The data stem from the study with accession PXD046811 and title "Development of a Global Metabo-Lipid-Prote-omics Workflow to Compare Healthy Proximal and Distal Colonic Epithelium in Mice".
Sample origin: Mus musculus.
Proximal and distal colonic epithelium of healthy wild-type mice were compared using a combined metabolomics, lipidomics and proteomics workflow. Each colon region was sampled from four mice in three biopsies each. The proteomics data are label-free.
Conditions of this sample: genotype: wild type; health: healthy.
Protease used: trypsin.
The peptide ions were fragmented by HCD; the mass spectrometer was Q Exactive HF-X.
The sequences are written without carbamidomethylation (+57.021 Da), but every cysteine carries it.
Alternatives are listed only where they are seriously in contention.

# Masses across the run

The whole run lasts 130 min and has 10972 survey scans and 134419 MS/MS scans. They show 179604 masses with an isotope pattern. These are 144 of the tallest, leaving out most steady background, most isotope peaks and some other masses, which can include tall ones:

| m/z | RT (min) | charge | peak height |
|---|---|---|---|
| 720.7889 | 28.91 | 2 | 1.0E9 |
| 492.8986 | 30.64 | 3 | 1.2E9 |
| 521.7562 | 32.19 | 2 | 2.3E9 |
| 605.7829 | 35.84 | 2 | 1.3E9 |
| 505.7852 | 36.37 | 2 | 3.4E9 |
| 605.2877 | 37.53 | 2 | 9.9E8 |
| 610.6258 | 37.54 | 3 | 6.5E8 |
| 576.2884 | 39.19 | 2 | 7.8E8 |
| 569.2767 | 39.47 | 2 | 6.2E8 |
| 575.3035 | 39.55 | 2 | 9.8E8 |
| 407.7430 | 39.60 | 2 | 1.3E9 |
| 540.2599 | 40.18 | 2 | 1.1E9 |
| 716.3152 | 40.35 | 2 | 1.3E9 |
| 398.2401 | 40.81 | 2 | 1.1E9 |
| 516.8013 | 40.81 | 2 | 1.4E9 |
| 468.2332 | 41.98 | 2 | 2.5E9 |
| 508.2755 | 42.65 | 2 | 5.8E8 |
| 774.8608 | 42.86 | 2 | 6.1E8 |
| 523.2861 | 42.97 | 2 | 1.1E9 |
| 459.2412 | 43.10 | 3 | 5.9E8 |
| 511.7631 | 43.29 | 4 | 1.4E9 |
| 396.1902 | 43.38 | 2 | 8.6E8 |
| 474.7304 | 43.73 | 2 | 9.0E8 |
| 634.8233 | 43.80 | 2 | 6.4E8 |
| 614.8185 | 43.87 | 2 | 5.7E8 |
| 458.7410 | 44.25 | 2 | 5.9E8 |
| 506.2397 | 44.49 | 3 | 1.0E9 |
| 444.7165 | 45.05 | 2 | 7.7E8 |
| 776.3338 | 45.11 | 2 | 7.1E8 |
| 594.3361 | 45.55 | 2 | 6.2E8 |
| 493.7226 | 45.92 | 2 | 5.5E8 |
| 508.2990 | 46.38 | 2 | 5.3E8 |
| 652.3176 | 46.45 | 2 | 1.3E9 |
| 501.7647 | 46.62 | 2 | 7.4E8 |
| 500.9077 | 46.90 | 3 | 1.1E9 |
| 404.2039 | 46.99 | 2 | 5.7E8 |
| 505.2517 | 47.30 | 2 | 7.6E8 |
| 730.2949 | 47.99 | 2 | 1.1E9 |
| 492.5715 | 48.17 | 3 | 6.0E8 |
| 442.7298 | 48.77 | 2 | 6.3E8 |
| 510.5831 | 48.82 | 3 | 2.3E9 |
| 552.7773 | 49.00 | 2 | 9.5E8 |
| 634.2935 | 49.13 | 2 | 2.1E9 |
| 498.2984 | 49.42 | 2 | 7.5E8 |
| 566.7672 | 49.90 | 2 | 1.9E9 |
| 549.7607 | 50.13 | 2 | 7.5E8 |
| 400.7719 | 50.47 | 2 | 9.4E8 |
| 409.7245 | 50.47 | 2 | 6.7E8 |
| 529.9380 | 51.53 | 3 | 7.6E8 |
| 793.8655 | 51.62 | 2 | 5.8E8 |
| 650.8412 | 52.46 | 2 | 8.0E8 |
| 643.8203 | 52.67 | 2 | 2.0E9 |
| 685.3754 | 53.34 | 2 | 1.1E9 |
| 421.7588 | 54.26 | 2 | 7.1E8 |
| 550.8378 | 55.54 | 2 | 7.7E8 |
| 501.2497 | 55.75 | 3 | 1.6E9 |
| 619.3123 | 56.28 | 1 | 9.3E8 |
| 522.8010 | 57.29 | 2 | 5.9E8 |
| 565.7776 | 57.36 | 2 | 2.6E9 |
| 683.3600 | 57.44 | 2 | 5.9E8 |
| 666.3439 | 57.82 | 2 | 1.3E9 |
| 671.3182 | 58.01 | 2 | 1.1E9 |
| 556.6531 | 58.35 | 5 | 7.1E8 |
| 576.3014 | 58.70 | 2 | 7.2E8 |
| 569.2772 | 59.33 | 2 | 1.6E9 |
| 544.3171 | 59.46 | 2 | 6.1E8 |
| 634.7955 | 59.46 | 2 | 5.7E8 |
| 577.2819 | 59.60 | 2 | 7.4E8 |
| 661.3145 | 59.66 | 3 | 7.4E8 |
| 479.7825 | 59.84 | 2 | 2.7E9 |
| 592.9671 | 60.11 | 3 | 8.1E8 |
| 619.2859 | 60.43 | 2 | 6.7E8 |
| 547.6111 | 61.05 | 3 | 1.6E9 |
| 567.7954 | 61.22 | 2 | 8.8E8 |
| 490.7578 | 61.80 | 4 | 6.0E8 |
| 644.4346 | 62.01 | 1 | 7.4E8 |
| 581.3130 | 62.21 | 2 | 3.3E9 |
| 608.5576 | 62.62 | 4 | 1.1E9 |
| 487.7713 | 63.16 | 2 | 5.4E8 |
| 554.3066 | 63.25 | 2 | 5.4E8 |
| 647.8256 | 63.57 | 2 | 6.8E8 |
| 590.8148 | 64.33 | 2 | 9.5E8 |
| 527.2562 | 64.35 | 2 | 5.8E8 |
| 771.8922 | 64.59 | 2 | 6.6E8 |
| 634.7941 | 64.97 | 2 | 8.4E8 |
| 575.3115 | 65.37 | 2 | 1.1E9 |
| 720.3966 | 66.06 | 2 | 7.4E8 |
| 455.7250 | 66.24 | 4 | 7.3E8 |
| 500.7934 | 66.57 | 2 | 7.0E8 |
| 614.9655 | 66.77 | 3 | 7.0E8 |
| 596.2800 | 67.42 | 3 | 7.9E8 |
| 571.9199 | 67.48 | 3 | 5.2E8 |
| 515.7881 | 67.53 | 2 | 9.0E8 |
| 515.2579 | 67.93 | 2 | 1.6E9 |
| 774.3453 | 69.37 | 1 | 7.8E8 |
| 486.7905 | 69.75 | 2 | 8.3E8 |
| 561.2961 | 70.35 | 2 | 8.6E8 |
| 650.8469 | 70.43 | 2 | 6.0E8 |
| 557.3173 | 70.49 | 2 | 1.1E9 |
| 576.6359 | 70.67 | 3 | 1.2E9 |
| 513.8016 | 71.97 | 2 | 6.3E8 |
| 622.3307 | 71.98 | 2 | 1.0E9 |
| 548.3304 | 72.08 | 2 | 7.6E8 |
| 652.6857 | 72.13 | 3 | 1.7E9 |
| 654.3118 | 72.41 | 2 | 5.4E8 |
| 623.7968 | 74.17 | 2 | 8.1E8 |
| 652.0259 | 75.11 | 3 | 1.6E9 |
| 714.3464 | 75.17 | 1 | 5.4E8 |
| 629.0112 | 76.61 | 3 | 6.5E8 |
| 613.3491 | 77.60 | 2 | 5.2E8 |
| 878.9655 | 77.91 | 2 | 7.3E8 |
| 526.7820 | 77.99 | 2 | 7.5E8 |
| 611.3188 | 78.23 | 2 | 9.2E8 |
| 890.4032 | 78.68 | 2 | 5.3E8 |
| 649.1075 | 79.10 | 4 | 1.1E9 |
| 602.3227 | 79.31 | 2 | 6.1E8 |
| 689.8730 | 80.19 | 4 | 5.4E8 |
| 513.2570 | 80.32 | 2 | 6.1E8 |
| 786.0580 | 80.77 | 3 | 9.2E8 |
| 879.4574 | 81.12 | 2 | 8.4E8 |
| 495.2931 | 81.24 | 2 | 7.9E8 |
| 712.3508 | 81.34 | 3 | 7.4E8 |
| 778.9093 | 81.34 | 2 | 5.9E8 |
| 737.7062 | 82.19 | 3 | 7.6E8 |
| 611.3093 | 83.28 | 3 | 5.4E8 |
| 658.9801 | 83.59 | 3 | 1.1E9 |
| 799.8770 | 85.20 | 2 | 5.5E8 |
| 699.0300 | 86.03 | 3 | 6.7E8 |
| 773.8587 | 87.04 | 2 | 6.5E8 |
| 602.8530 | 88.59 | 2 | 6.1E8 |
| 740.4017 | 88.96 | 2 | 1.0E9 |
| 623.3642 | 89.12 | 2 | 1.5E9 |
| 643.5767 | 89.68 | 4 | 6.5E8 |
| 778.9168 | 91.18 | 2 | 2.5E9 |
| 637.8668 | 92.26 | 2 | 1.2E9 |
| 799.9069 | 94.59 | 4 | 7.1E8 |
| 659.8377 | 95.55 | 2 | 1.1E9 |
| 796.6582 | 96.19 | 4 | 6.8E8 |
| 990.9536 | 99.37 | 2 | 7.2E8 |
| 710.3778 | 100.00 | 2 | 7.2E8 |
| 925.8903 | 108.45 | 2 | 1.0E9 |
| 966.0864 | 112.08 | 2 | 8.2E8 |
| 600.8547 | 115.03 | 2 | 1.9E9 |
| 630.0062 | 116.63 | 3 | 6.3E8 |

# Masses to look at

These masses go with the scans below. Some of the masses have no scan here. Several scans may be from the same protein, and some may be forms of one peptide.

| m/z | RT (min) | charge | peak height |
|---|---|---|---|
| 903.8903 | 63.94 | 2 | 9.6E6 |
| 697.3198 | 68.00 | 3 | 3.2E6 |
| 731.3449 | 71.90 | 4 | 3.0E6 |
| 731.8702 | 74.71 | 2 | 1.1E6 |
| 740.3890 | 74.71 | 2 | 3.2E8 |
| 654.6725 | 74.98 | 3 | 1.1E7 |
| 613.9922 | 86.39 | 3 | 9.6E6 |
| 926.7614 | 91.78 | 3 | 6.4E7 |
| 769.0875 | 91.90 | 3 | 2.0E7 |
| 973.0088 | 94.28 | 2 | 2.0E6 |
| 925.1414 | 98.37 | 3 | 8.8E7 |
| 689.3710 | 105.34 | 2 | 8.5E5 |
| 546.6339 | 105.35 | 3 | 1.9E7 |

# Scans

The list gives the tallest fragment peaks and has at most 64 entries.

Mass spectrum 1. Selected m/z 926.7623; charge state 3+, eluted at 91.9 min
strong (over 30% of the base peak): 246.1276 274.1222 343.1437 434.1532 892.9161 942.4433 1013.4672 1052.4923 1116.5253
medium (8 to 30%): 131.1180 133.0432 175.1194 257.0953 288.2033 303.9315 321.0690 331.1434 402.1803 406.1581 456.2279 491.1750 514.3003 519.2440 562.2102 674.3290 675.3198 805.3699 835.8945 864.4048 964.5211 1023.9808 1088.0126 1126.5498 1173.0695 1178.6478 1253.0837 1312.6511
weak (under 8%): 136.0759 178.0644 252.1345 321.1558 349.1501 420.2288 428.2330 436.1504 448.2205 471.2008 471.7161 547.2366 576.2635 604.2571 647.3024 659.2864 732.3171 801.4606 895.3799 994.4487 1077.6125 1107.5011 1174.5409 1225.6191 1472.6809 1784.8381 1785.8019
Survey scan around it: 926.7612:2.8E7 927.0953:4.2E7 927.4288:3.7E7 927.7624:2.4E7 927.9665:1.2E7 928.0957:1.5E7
ID: ICCIGAGYVGGPTCSVIAHMCPEIR 0.99
Source protein: UDP-glucose 6-dehydrogenase (Ugdh, O70475)
Assigned peaks: [(133.04, "C(cam) immonium"), (136.08, "Y immonium"), (175.12, "y1"), (246.13, "a2"), (274.12, "b2"), (288.20, "y2"), (321.07, "internal CC"), (331.14, "internal CIG"), (349.15, "internal GAGY"), (402.18, "internal CIGA"), (406.16, "a3"), (434.15, "b3"), (471.72, "y7++"), (491.18, "internal CCIG"), (514.30, "y4"), (519.24, "a4"), (547.24, "b4"), (576.26, "a5"), (604.26, "b5"), (674.33, "y5"), (732.32, "b7"), (805.37, "y6"), (835.89, "y14++"), (864.40, "y15++"), (892.92, "y16++"), (895.38, "b8"), (994.45, "b9"), (1013.47, "y8"), (1023.98, "y18++"), (1052.49, "y19++"), (1088.01, "y20++"), (1116.53, "y21++"), (1126.55, "y9"), (1173.07, "y22++"), (1225.62, "y10"), (1253.08, "y23++"), (1312.65, "y11"), (1472.68, "y12"), (1784.84, "y16")]

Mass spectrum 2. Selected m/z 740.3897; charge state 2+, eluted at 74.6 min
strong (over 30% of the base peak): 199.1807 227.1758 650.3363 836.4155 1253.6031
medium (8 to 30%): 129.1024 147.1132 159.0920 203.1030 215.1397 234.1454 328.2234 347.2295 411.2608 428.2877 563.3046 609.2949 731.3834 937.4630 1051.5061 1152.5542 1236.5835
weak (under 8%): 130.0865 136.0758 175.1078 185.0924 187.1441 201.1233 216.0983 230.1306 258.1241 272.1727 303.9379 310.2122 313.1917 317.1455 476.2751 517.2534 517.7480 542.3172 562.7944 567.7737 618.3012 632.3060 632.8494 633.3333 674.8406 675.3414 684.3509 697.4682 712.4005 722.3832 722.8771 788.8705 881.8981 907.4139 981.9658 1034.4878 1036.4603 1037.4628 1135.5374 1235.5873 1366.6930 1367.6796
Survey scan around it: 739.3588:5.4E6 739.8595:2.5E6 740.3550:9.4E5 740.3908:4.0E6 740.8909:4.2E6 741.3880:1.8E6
ID: ILTTNTWSSELSK 0.99
Source protein: UDP-glucose 6-dehydrogenase (Ugdh, O70475)
Assigned peaks: [(129.10, "y1-H2O"), (130.09, "y1-NH3"), (147.11, "y1"), (159.09, "W immonium"), (175.11, "internal TT-CO"), (185.09, "internal TT-H2O"), (187.14, "internal LT-CO"), (199.18, "a2"), (201.12, "internal LS"), (203.10, "internal TT"), (215.14, "internal LT"), (216.10, "internal TN"), (227.18, "b2"), (234.15, "y2"), (310.21, "b3-H2O"), (317.15, "internal TTN"), (328.22, "b3"), (347.23, "y3"), (411.26, "b4-H2O"), (476.28, "y4"), (517.25, "y9-H2O++"), (517.75, "y9-NH3++"), (563.30, "y5"), (567.77, "y10-H2O++"), (618.30, "y11-H2O++"), (650.34, "y6"), (674.84, "y12-H2O++"), (675.34, "y12-H2O++ iso1"), (731.38, "precursor-H2O++"), (836.42, "y7"), (937.46, "y8"), (1034.49, "y9-NH3"), (1051.51, "y9"), (1135.54, "y10-NH3"), (1152.55, "y10"), (1235.59, "y11-H2O"), (1236.58, "y11-NH3"), (1253.60, "y11"), (1366.69, "y12")]

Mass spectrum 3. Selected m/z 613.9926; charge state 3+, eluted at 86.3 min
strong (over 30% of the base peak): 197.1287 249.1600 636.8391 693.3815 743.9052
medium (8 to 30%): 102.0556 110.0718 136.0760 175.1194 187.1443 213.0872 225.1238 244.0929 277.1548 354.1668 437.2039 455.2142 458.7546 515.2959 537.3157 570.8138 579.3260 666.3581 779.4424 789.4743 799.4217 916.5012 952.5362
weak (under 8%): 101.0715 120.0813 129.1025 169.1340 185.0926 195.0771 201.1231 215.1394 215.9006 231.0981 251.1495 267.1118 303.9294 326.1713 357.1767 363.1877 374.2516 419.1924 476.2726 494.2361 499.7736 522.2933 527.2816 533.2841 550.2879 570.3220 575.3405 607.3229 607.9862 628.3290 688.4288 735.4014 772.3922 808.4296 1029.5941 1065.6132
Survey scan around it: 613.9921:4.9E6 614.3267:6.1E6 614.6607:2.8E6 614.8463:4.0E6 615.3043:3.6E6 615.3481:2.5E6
ID: [Gln->pyro-Glu]-QLETIDQLHLEYAKR 0.99
Source protein: Alpha-actinin-4 (Actn4, P57780)
Assigned peaks: [(101.07, "Q immonium"), (102.06, "E immonium"), (110.07, "H immonium"), (136.08, "Y immonium"), (175.12, "y1"), (187.14, "internal TI-CO"), (197.13, "a2"), (213.09, "internal ET-H2O"), (215.14, "internal TI"), (225.12, "b2"), (231.10, "internal ET"), (244.09, "internal DQ"), (251.15, "internal LH"), (326.17, "a3"), (354.17, "b3"), (357.18, "internal IDQ"), (374.25, "y3"), (437.20, "b4-H2O"), (455.21, "b4"), (458.75, "y7++"), (494.24, "internal DQLH"), (515.30, "y8++"), (537.32, "y4"), (550.29, "b5-H2O"), (570.32, "y9-H2O++"), (570.81, "y9-NH3++"), (579.33, "y9++"), (607.99, "precursor-H2O+++"), (628.33, "y10-NH3++"), (636.84, "y10++"), (666.36, "y5"), (693.38, "y11++"), (743.91, "y12++"), (779.44, "y6"), (799.42, "y13-H2O++"), (808.43, "y13++"), (916.50, "y7"), (1029.59, "y8")]
Probable second peptide in the scan: YLYTLVITDK, 2+, precursor 614.85. Ions: b2 277.15, y3 363.19, y4 476.27, y5 575.34, y6 688.43, y7 789.47, y8 952.54

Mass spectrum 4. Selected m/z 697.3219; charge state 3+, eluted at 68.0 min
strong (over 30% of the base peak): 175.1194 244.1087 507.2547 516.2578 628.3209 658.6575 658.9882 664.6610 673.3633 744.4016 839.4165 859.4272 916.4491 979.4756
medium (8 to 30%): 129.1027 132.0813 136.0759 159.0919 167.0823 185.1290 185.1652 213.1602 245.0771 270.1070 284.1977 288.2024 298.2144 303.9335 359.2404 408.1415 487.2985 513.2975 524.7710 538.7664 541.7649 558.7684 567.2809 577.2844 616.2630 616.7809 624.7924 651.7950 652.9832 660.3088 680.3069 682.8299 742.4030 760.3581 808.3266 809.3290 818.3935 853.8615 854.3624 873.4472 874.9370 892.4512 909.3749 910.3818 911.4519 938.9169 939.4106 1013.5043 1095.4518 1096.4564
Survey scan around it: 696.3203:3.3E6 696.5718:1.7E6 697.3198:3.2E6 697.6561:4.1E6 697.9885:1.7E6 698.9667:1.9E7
ID: no confident match

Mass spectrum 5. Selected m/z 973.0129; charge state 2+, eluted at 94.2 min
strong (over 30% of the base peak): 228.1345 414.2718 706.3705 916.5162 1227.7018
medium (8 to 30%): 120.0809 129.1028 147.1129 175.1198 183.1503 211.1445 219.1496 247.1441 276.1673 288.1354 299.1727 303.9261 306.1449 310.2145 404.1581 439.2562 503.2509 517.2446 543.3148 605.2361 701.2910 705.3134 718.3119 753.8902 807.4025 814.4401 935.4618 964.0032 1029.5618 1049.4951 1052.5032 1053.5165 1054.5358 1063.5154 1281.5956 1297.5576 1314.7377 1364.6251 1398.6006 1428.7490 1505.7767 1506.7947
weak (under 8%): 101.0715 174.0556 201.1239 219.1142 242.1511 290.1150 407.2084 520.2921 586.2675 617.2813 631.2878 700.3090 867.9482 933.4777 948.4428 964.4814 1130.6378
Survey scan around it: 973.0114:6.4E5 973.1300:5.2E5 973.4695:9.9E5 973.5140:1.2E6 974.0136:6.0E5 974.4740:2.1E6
ID: INAW[Dioxidation]NSPTLPIYEPGLK 0.90
Source protein: UDP-glucose 6-dehydrogenase (Ugdh, O70475)
Assigned peaks: [(129.10, "y1-H2O"), (147.11, "y1"), (183.15, "internal LP-CO"), (211.14, "internal LP"), (228.13, "b2"), (290.12, "internal AW[Dioxidation]"), (299.17, "b3"), (404.16, "internal NAW[Dioxidation]"), (414.27, "y4"), (503.25, "internal PIYE"), (517.24, "b4"), (543.31, "y5"), (631.29, "b5"), (700.31, "b6-H2O"), (701.29, "b6-NH3"), (706.37, "y6"), (718.31, "b6"), (916.52, "y8"), (964.00, "precursor-H2O++"), (964.48, "precursor-NH3++"), (1130.64, "y10"), (1227.70, "y11"), (1314.74, "y12"), (1428.75, "y13")]

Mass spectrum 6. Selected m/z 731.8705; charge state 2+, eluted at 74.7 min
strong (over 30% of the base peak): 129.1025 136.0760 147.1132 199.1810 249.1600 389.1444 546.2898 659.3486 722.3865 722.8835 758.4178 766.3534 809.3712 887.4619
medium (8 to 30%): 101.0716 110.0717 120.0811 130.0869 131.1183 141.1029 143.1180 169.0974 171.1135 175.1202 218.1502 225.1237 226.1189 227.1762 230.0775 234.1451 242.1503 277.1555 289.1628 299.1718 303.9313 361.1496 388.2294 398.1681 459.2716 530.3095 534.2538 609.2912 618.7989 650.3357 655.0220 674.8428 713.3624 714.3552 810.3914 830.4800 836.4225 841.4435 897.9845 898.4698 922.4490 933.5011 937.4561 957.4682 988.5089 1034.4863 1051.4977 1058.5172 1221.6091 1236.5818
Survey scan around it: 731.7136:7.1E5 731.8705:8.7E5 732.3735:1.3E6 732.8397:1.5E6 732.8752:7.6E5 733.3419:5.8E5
ID: ILTTN[Ammonia-loss]TWSSELSK 0.35; alternatively another sequence or form 0.65
Source protein: UDP-glucose 6-dehydrogenase (Ugdh, O70475), if the peptide is right
Assigned peaks: [(129.10, "y1-H2O"), (130.09, "y1-NH3"), (147.11, "y1"), (199.18, "a2"), (227.18, "b2"), (234.15, "y2"), (618.80, "y11++"), (650.34, "y6"), (722.88, "precursor-H2O++"), (836.42, "y7"), (937.46, "y8"), (1034.49, "y9"), (1236.58, "y11")]

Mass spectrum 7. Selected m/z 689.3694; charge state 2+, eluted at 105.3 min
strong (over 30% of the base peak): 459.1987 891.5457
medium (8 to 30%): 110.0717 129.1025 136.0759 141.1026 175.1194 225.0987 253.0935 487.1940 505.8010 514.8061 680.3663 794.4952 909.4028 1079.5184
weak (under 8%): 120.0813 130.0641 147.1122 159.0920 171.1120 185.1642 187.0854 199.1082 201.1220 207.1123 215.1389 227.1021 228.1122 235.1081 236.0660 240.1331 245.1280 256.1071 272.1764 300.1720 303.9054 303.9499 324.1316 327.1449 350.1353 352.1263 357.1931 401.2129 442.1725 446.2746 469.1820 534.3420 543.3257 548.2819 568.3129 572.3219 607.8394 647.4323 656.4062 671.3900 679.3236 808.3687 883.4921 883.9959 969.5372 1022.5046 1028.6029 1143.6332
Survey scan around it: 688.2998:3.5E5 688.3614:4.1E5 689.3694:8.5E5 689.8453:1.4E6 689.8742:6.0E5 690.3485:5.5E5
ID: YADHPFIFLVR 0.99
Source protein: Serpin H1 (Serpinh1, P19324)
Assigned peaks: [(110.07, "H immonium"), (120.08, "F immonium"), (136.08, "Y immonium"), (175.12, "y1"), (207.11, "a2"), (225.10, "internal DH-CO"), (235.11, "b2"), (245.13, "internal PF"), (253.09, "internal DH"), (324.13, "internal ADH"), (350.14, "b3"), (446.27, "y7++"), (459.20, "a4"), (469.18, "b4-H2O"), (487.19, "b4"), (514.81, "y8++"), (534.34, "y4"), (572.32, "y9++"), (607.84, "y10++"), (680.37, "precursor-H2O++"), (794.50, "y6"), (891.55, "y7"), (1028.60, "y8"), (1143.63, "y9")]

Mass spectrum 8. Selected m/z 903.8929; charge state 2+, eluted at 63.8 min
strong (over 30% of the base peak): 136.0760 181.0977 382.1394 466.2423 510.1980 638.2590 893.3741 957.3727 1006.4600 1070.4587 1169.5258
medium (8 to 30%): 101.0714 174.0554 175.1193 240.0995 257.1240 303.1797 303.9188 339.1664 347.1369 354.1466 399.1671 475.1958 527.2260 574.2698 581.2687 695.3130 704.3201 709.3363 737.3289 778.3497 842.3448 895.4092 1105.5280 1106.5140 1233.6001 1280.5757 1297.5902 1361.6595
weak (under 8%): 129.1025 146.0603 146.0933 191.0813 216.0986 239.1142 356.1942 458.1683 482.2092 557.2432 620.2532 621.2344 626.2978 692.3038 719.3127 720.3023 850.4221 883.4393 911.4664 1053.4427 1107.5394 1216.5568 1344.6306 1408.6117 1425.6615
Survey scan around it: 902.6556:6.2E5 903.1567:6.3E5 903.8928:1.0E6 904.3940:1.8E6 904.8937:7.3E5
ID: YW[Dioxidation]QQVIDM[Oxidation]NDYQR 0.90
Source protein: UDP-glucose 6-dehydrogenase (Ugdh, O70475)
Assigned peaks: [(101.07, "Q immonium"), (136.08, "Y immonium"), (175.12, "y1"), (257.12, "internal QQ"), (303.18, "y2"), (347.14, "internal W[Dioxidation]Q"), (354.15, "a2"), (356.19, "internal QQV"), (382.14, "b2"), (466.24, "y3"), (475.20, "internal W[Dioxidation]QQ"), (482.21, "a3"), (510.20, "b3"), (527.23, "y8-NH3++"), (581.27, "y4"), (620.25, "b4-H2O"), (621.23, "b4-NH3"), (638.26, "b4"), (695.31, "y5"), (704.32, "y11-H2O++"), (709.34, "a5"), (719.31, "b5-H2O"), (720.30, "b5-NH3"), (737.33, "b5"), (778.35, "y6-CH4SO"), (842.34, "y6"), (850.42, "b6"), (893.37, "y7-CH4SO"), (957.37, "y7"), (1006.46, "y8-CH4SO"), (1053.44, "y8-NH3"), (1070.46, "y8"), (1105.53, "y9-CH4SO"), (1169.53, "y9"), (1280.58, "y10-NH3"), (1297.59, "y10"), (1408.61, "y11-NH3"), (1425.66, "y11")]

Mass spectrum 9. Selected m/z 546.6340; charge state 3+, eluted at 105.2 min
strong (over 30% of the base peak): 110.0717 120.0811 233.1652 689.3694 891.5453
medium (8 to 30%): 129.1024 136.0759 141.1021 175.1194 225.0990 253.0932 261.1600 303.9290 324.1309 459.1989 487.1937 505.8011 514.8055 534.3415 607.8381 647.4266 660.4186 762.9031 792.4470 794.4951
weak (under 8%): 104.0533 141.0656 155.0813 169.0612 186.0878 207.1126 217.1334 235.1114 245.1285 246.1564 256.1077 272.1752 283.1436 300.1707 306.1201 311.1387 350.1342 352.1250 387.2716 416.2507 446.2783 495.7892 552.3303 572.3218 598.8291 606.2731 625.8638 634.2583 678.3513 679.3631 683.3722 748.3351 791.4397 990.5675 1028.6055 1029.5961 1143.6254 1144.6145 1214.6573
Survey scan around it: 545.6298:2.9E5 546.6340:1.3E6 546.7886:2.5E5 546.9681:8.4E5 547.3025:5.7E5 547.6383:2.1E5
Against scan 7, the neutral mass is about 260.16 Da heavier. The two peak together, so the shorter may have broken off the longer in the ion source. Recurring here: that scan's y6, y7, y7++, y8, y8++, y9, y9++ and y10++.
ID: LFYADHPFIFLVR 0.99
Source protein: Serpin H1 (Serpinh1, P19324)
Assigned peaks: [(110.07, "H immonium"), (120.08, "F immonium"), (136.08, "Y immonium"), (175.12, "y1"), (217.13, "internal PF-CO"), (225.10, "internal DH-CO"), (233.17, "a2"), (245.13, "internal PF"), (253.09, "internal DH"), (261.16, "b2"), (283.14, "internal FY-CO"), (311.14, "internal FY"), (324.13, "internal ADH"), (350.13, "internal YAD"), (387.27, "y3"), (446.28, "y7++"), (487.19, "internal YADH"), (514.81, "y8++"), (534.34, "y4"), (572.32, "y9++"), (598.83, "y10-H2O++"), (607.84, "y10++"), (647.43, "y5"), (689.37, "y11++"), (762.90, "y12++"), (794.50, "y6"), (891.55, "y7"), (1028.61, "y8"), (1143.63, "y9"), (1214.66, "y10")]

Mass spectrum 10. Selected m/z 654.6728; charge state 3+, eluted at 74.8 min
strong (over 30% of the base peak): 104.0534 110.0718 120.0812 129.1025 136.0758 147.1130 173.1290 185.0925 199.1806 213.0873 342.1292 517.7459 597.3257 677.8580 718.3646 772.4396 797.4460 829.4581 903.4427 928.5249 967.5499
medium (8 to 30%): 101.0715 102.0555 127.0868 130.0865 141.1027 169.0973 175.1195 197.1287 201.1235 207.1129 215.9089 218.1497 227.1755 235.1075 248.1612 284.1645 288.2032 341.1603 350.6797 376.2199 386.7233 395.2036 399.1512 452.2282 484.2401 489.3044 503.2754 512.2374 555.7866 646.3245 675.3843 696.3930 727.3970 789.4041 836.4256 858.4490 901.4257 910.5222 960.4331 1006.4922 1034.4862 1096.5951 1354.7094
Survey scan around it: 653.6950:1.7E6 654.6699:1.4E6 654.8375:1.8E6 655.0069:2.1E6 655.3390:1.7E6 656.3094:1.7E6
ID: RQFASQANMVGPWIQTK 0.99
Source protein: Alpha-actinin-4 (Actn4, P57780)
Assigned peaks: [(101.07, "Q immonium"), (104.05, "M immonium"), (120.08, "F immonium"), (129.10, "y1-H2O"), (130.09, "y1-NH3"), (147.11, "y1"), (248.16, "y2"), (341.16, "internal GPW"), (350.68, "b6-H2O++"), (376.22, "y3"), (386.72, "y6++"), (395.20, "b7++"), (452.23, "b8++"), (489.30, "y4"), (503.28, "b4"), (517.75, "b9++"), (675.38, "y5"), (677.86, "y12-H2O++"), (718.36, "b6"), (772.44, "y6"), (789.40, "b7"), (829.46, "y7"), (903.44, "b8"), (910.52, "y8-H2O"), (928.52, "y8"), (1006.49, "a9"), (1034.49, "b9"), (1354.71, "y12-H2O")]
Probable second peptide in the scan: DPEGLTVSYSLK, 2+, precursor 654.83. Ions: b2 213.09, b3 342.13, b4 399.15, b5 512.24, y5 597.33, y6 696.39, y7 797.45, y9 967.55, y10 1096.60

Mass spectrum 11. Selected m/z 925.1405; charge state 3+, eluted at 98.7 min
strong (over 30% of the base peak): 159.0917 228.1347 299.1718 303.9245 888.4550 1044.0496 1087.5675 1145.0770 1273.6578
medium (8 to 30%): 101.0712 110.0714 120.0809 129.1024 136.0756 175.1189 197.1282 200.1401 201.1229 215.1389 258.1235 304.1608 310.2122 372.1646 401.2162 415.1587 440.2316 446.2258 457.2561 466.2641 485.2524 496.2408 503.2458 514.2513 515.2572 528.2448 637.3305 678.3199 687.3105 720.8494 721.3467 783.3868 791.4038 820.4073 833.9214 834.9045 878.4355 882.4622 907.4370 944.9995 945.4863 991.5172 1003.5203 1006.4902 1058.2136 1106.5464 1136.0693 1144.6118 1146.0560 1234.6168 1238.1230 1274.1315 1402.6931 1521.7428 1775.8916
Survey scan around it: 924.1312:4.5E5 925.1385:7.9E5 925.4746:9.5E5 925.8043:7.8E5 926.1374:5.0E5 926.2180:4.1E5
ID: INAWN[Deamidated]SPTLPIYEPGLKEVVESCR 0.98
Source protein: UDP-glucose 6-dehydrogenase (Ugdh, O70475)
Assigned peaks: [(136.08, "Y immonium"), (159.09, "W immonium"), (175.12, "y1"), (197.13, "internal TL-H2O"), (200.14, "a2"), (215.14, "internal TL"), (228.13, "b2"), (258.12, "internal AW"), (299.17, "b3"), (372.16, "internal NAW"), (457.26, "a4"), (485.25, "b4"), (637.33, "y11++"), (687.31, "b6"), (783.39, "y13++"), (888.46, "y15++"), (945.00, "y16++"), (1006.49, "y8"), (1044.05, "y18++"), (1087.57, "y19++"), (1136.07, "y20-H2O++"), (1145.08, "y20++"), (1238.12, "y21++"), (1273.66, "y11"), (1402.69, "y12"), (1775.89, "y15")]

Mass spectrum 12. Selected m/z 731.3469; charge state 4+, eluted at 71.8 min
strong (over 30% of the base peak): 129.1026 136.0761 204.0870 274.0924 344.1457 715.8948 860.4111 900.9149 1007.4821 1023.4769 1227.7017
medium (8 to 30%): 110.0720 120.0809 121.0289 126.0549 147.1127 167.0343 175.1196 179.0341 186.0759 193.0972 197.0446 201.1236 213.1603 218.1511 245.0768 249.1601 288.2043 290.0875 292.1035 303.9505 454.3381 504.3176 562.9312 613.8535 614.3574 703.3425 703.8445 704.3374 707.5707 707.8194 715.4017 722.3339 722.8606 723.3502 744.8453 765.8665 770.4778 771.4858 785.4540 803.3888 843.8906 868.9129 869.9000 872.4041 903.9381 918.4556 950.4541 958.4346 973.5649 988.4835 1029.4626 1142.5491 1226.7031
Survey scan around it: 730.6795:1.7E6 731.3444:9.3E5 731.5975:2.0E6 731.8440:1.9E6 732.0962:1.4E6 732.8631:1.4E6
ID: KICCIGAGYVGGPTCSVIAHM[Oxidation]CPEIR 0.90
Source protein: UDP-glucose 6-dehydrogenase (Ugdh, O70475)
Assigned peaks: [(110.07, "H immonium"), (136.08, "Y immonium"), (175.12, "y1"), (193.10, "b3-NH3++"), (288.20, "y2"), (562.93, "y14+++"), (744.85, "y12++"), (803.39, "b7"), (843.89, "y14++"), (860.41, "b8"), (868.91, "y16-CH4SO++"), (872.40, "y15++"), (900.91, "y16++"), (918.46, "y17-CH4SO++"), (950.45, "y17++"), (958.43, "y7"), (1023.48, "b9"), (1029.46, "y8"), (1142.55, "y9")]

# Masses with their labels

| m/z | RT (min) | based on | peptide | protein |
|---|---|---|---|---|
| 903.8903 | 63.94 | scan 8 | YW[Dioxidation]QQVIDM[Oxidation]NDYQR | Ugdh |
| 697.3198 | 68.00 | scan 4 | unassigned | - |
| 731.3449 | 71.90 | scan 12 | KICCIGAGYVGGPTCSVIAHM[Oxidation]CPEIR | Ugdh |
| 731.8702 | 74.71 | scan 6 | ILTTN[Ammonia-loss]TWSSELSK (only a guess) | Ugdh, if the peptide is right |
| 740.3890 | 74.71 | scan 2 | ILTTNTWSSELSK | Ugdh |
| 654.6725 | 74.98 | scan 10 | RQFASQANMVGPWIQTK | Actn4 |
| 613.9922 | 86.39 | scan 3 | [Gln->pyro-Glu]-QLETIDQLHLEYAKR | Actn4 |
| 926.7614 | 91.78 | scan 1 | ICCIGAGYVGGPTCSVIAHMCPEIR | Ugdh |
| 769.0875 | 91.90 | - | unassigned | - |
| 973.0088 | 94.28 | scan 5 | INAW[Dioxidation]NSPTLPIYEPGLK | Ugdh |
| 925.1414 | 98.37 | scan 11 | INAWN[Deamidated]SPTLPIYEPGLKEVVESCR | Ugdh |
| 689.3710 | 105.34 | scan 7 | YADHPFIFLVR | Serpinh1 |
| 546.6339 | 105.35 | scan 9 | LFYADHPFIFLVR | Serpinh1 |

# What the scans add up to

- Scans 1, 2, 5, 8, 11 and 12: 6 peptides of UDP-glucose 6-dehydrogenase (Ugdh, O70475). These scans cover residues 6-31, 42-65, 208-220 and 299-311 of its 493 residues. Scan 6 may belong here too.
- Scans 3 and 10: 2 peptides of Alpha-actinin-4 (Actn4, P57780). These scans cover residues 523-537 and 653-669 of its 912 residues.
- Scans 7 and 9: 2 peptides of Serpin H1 (Serpinh1, P19324). These scans cover residues 380-392 of its 417 residues.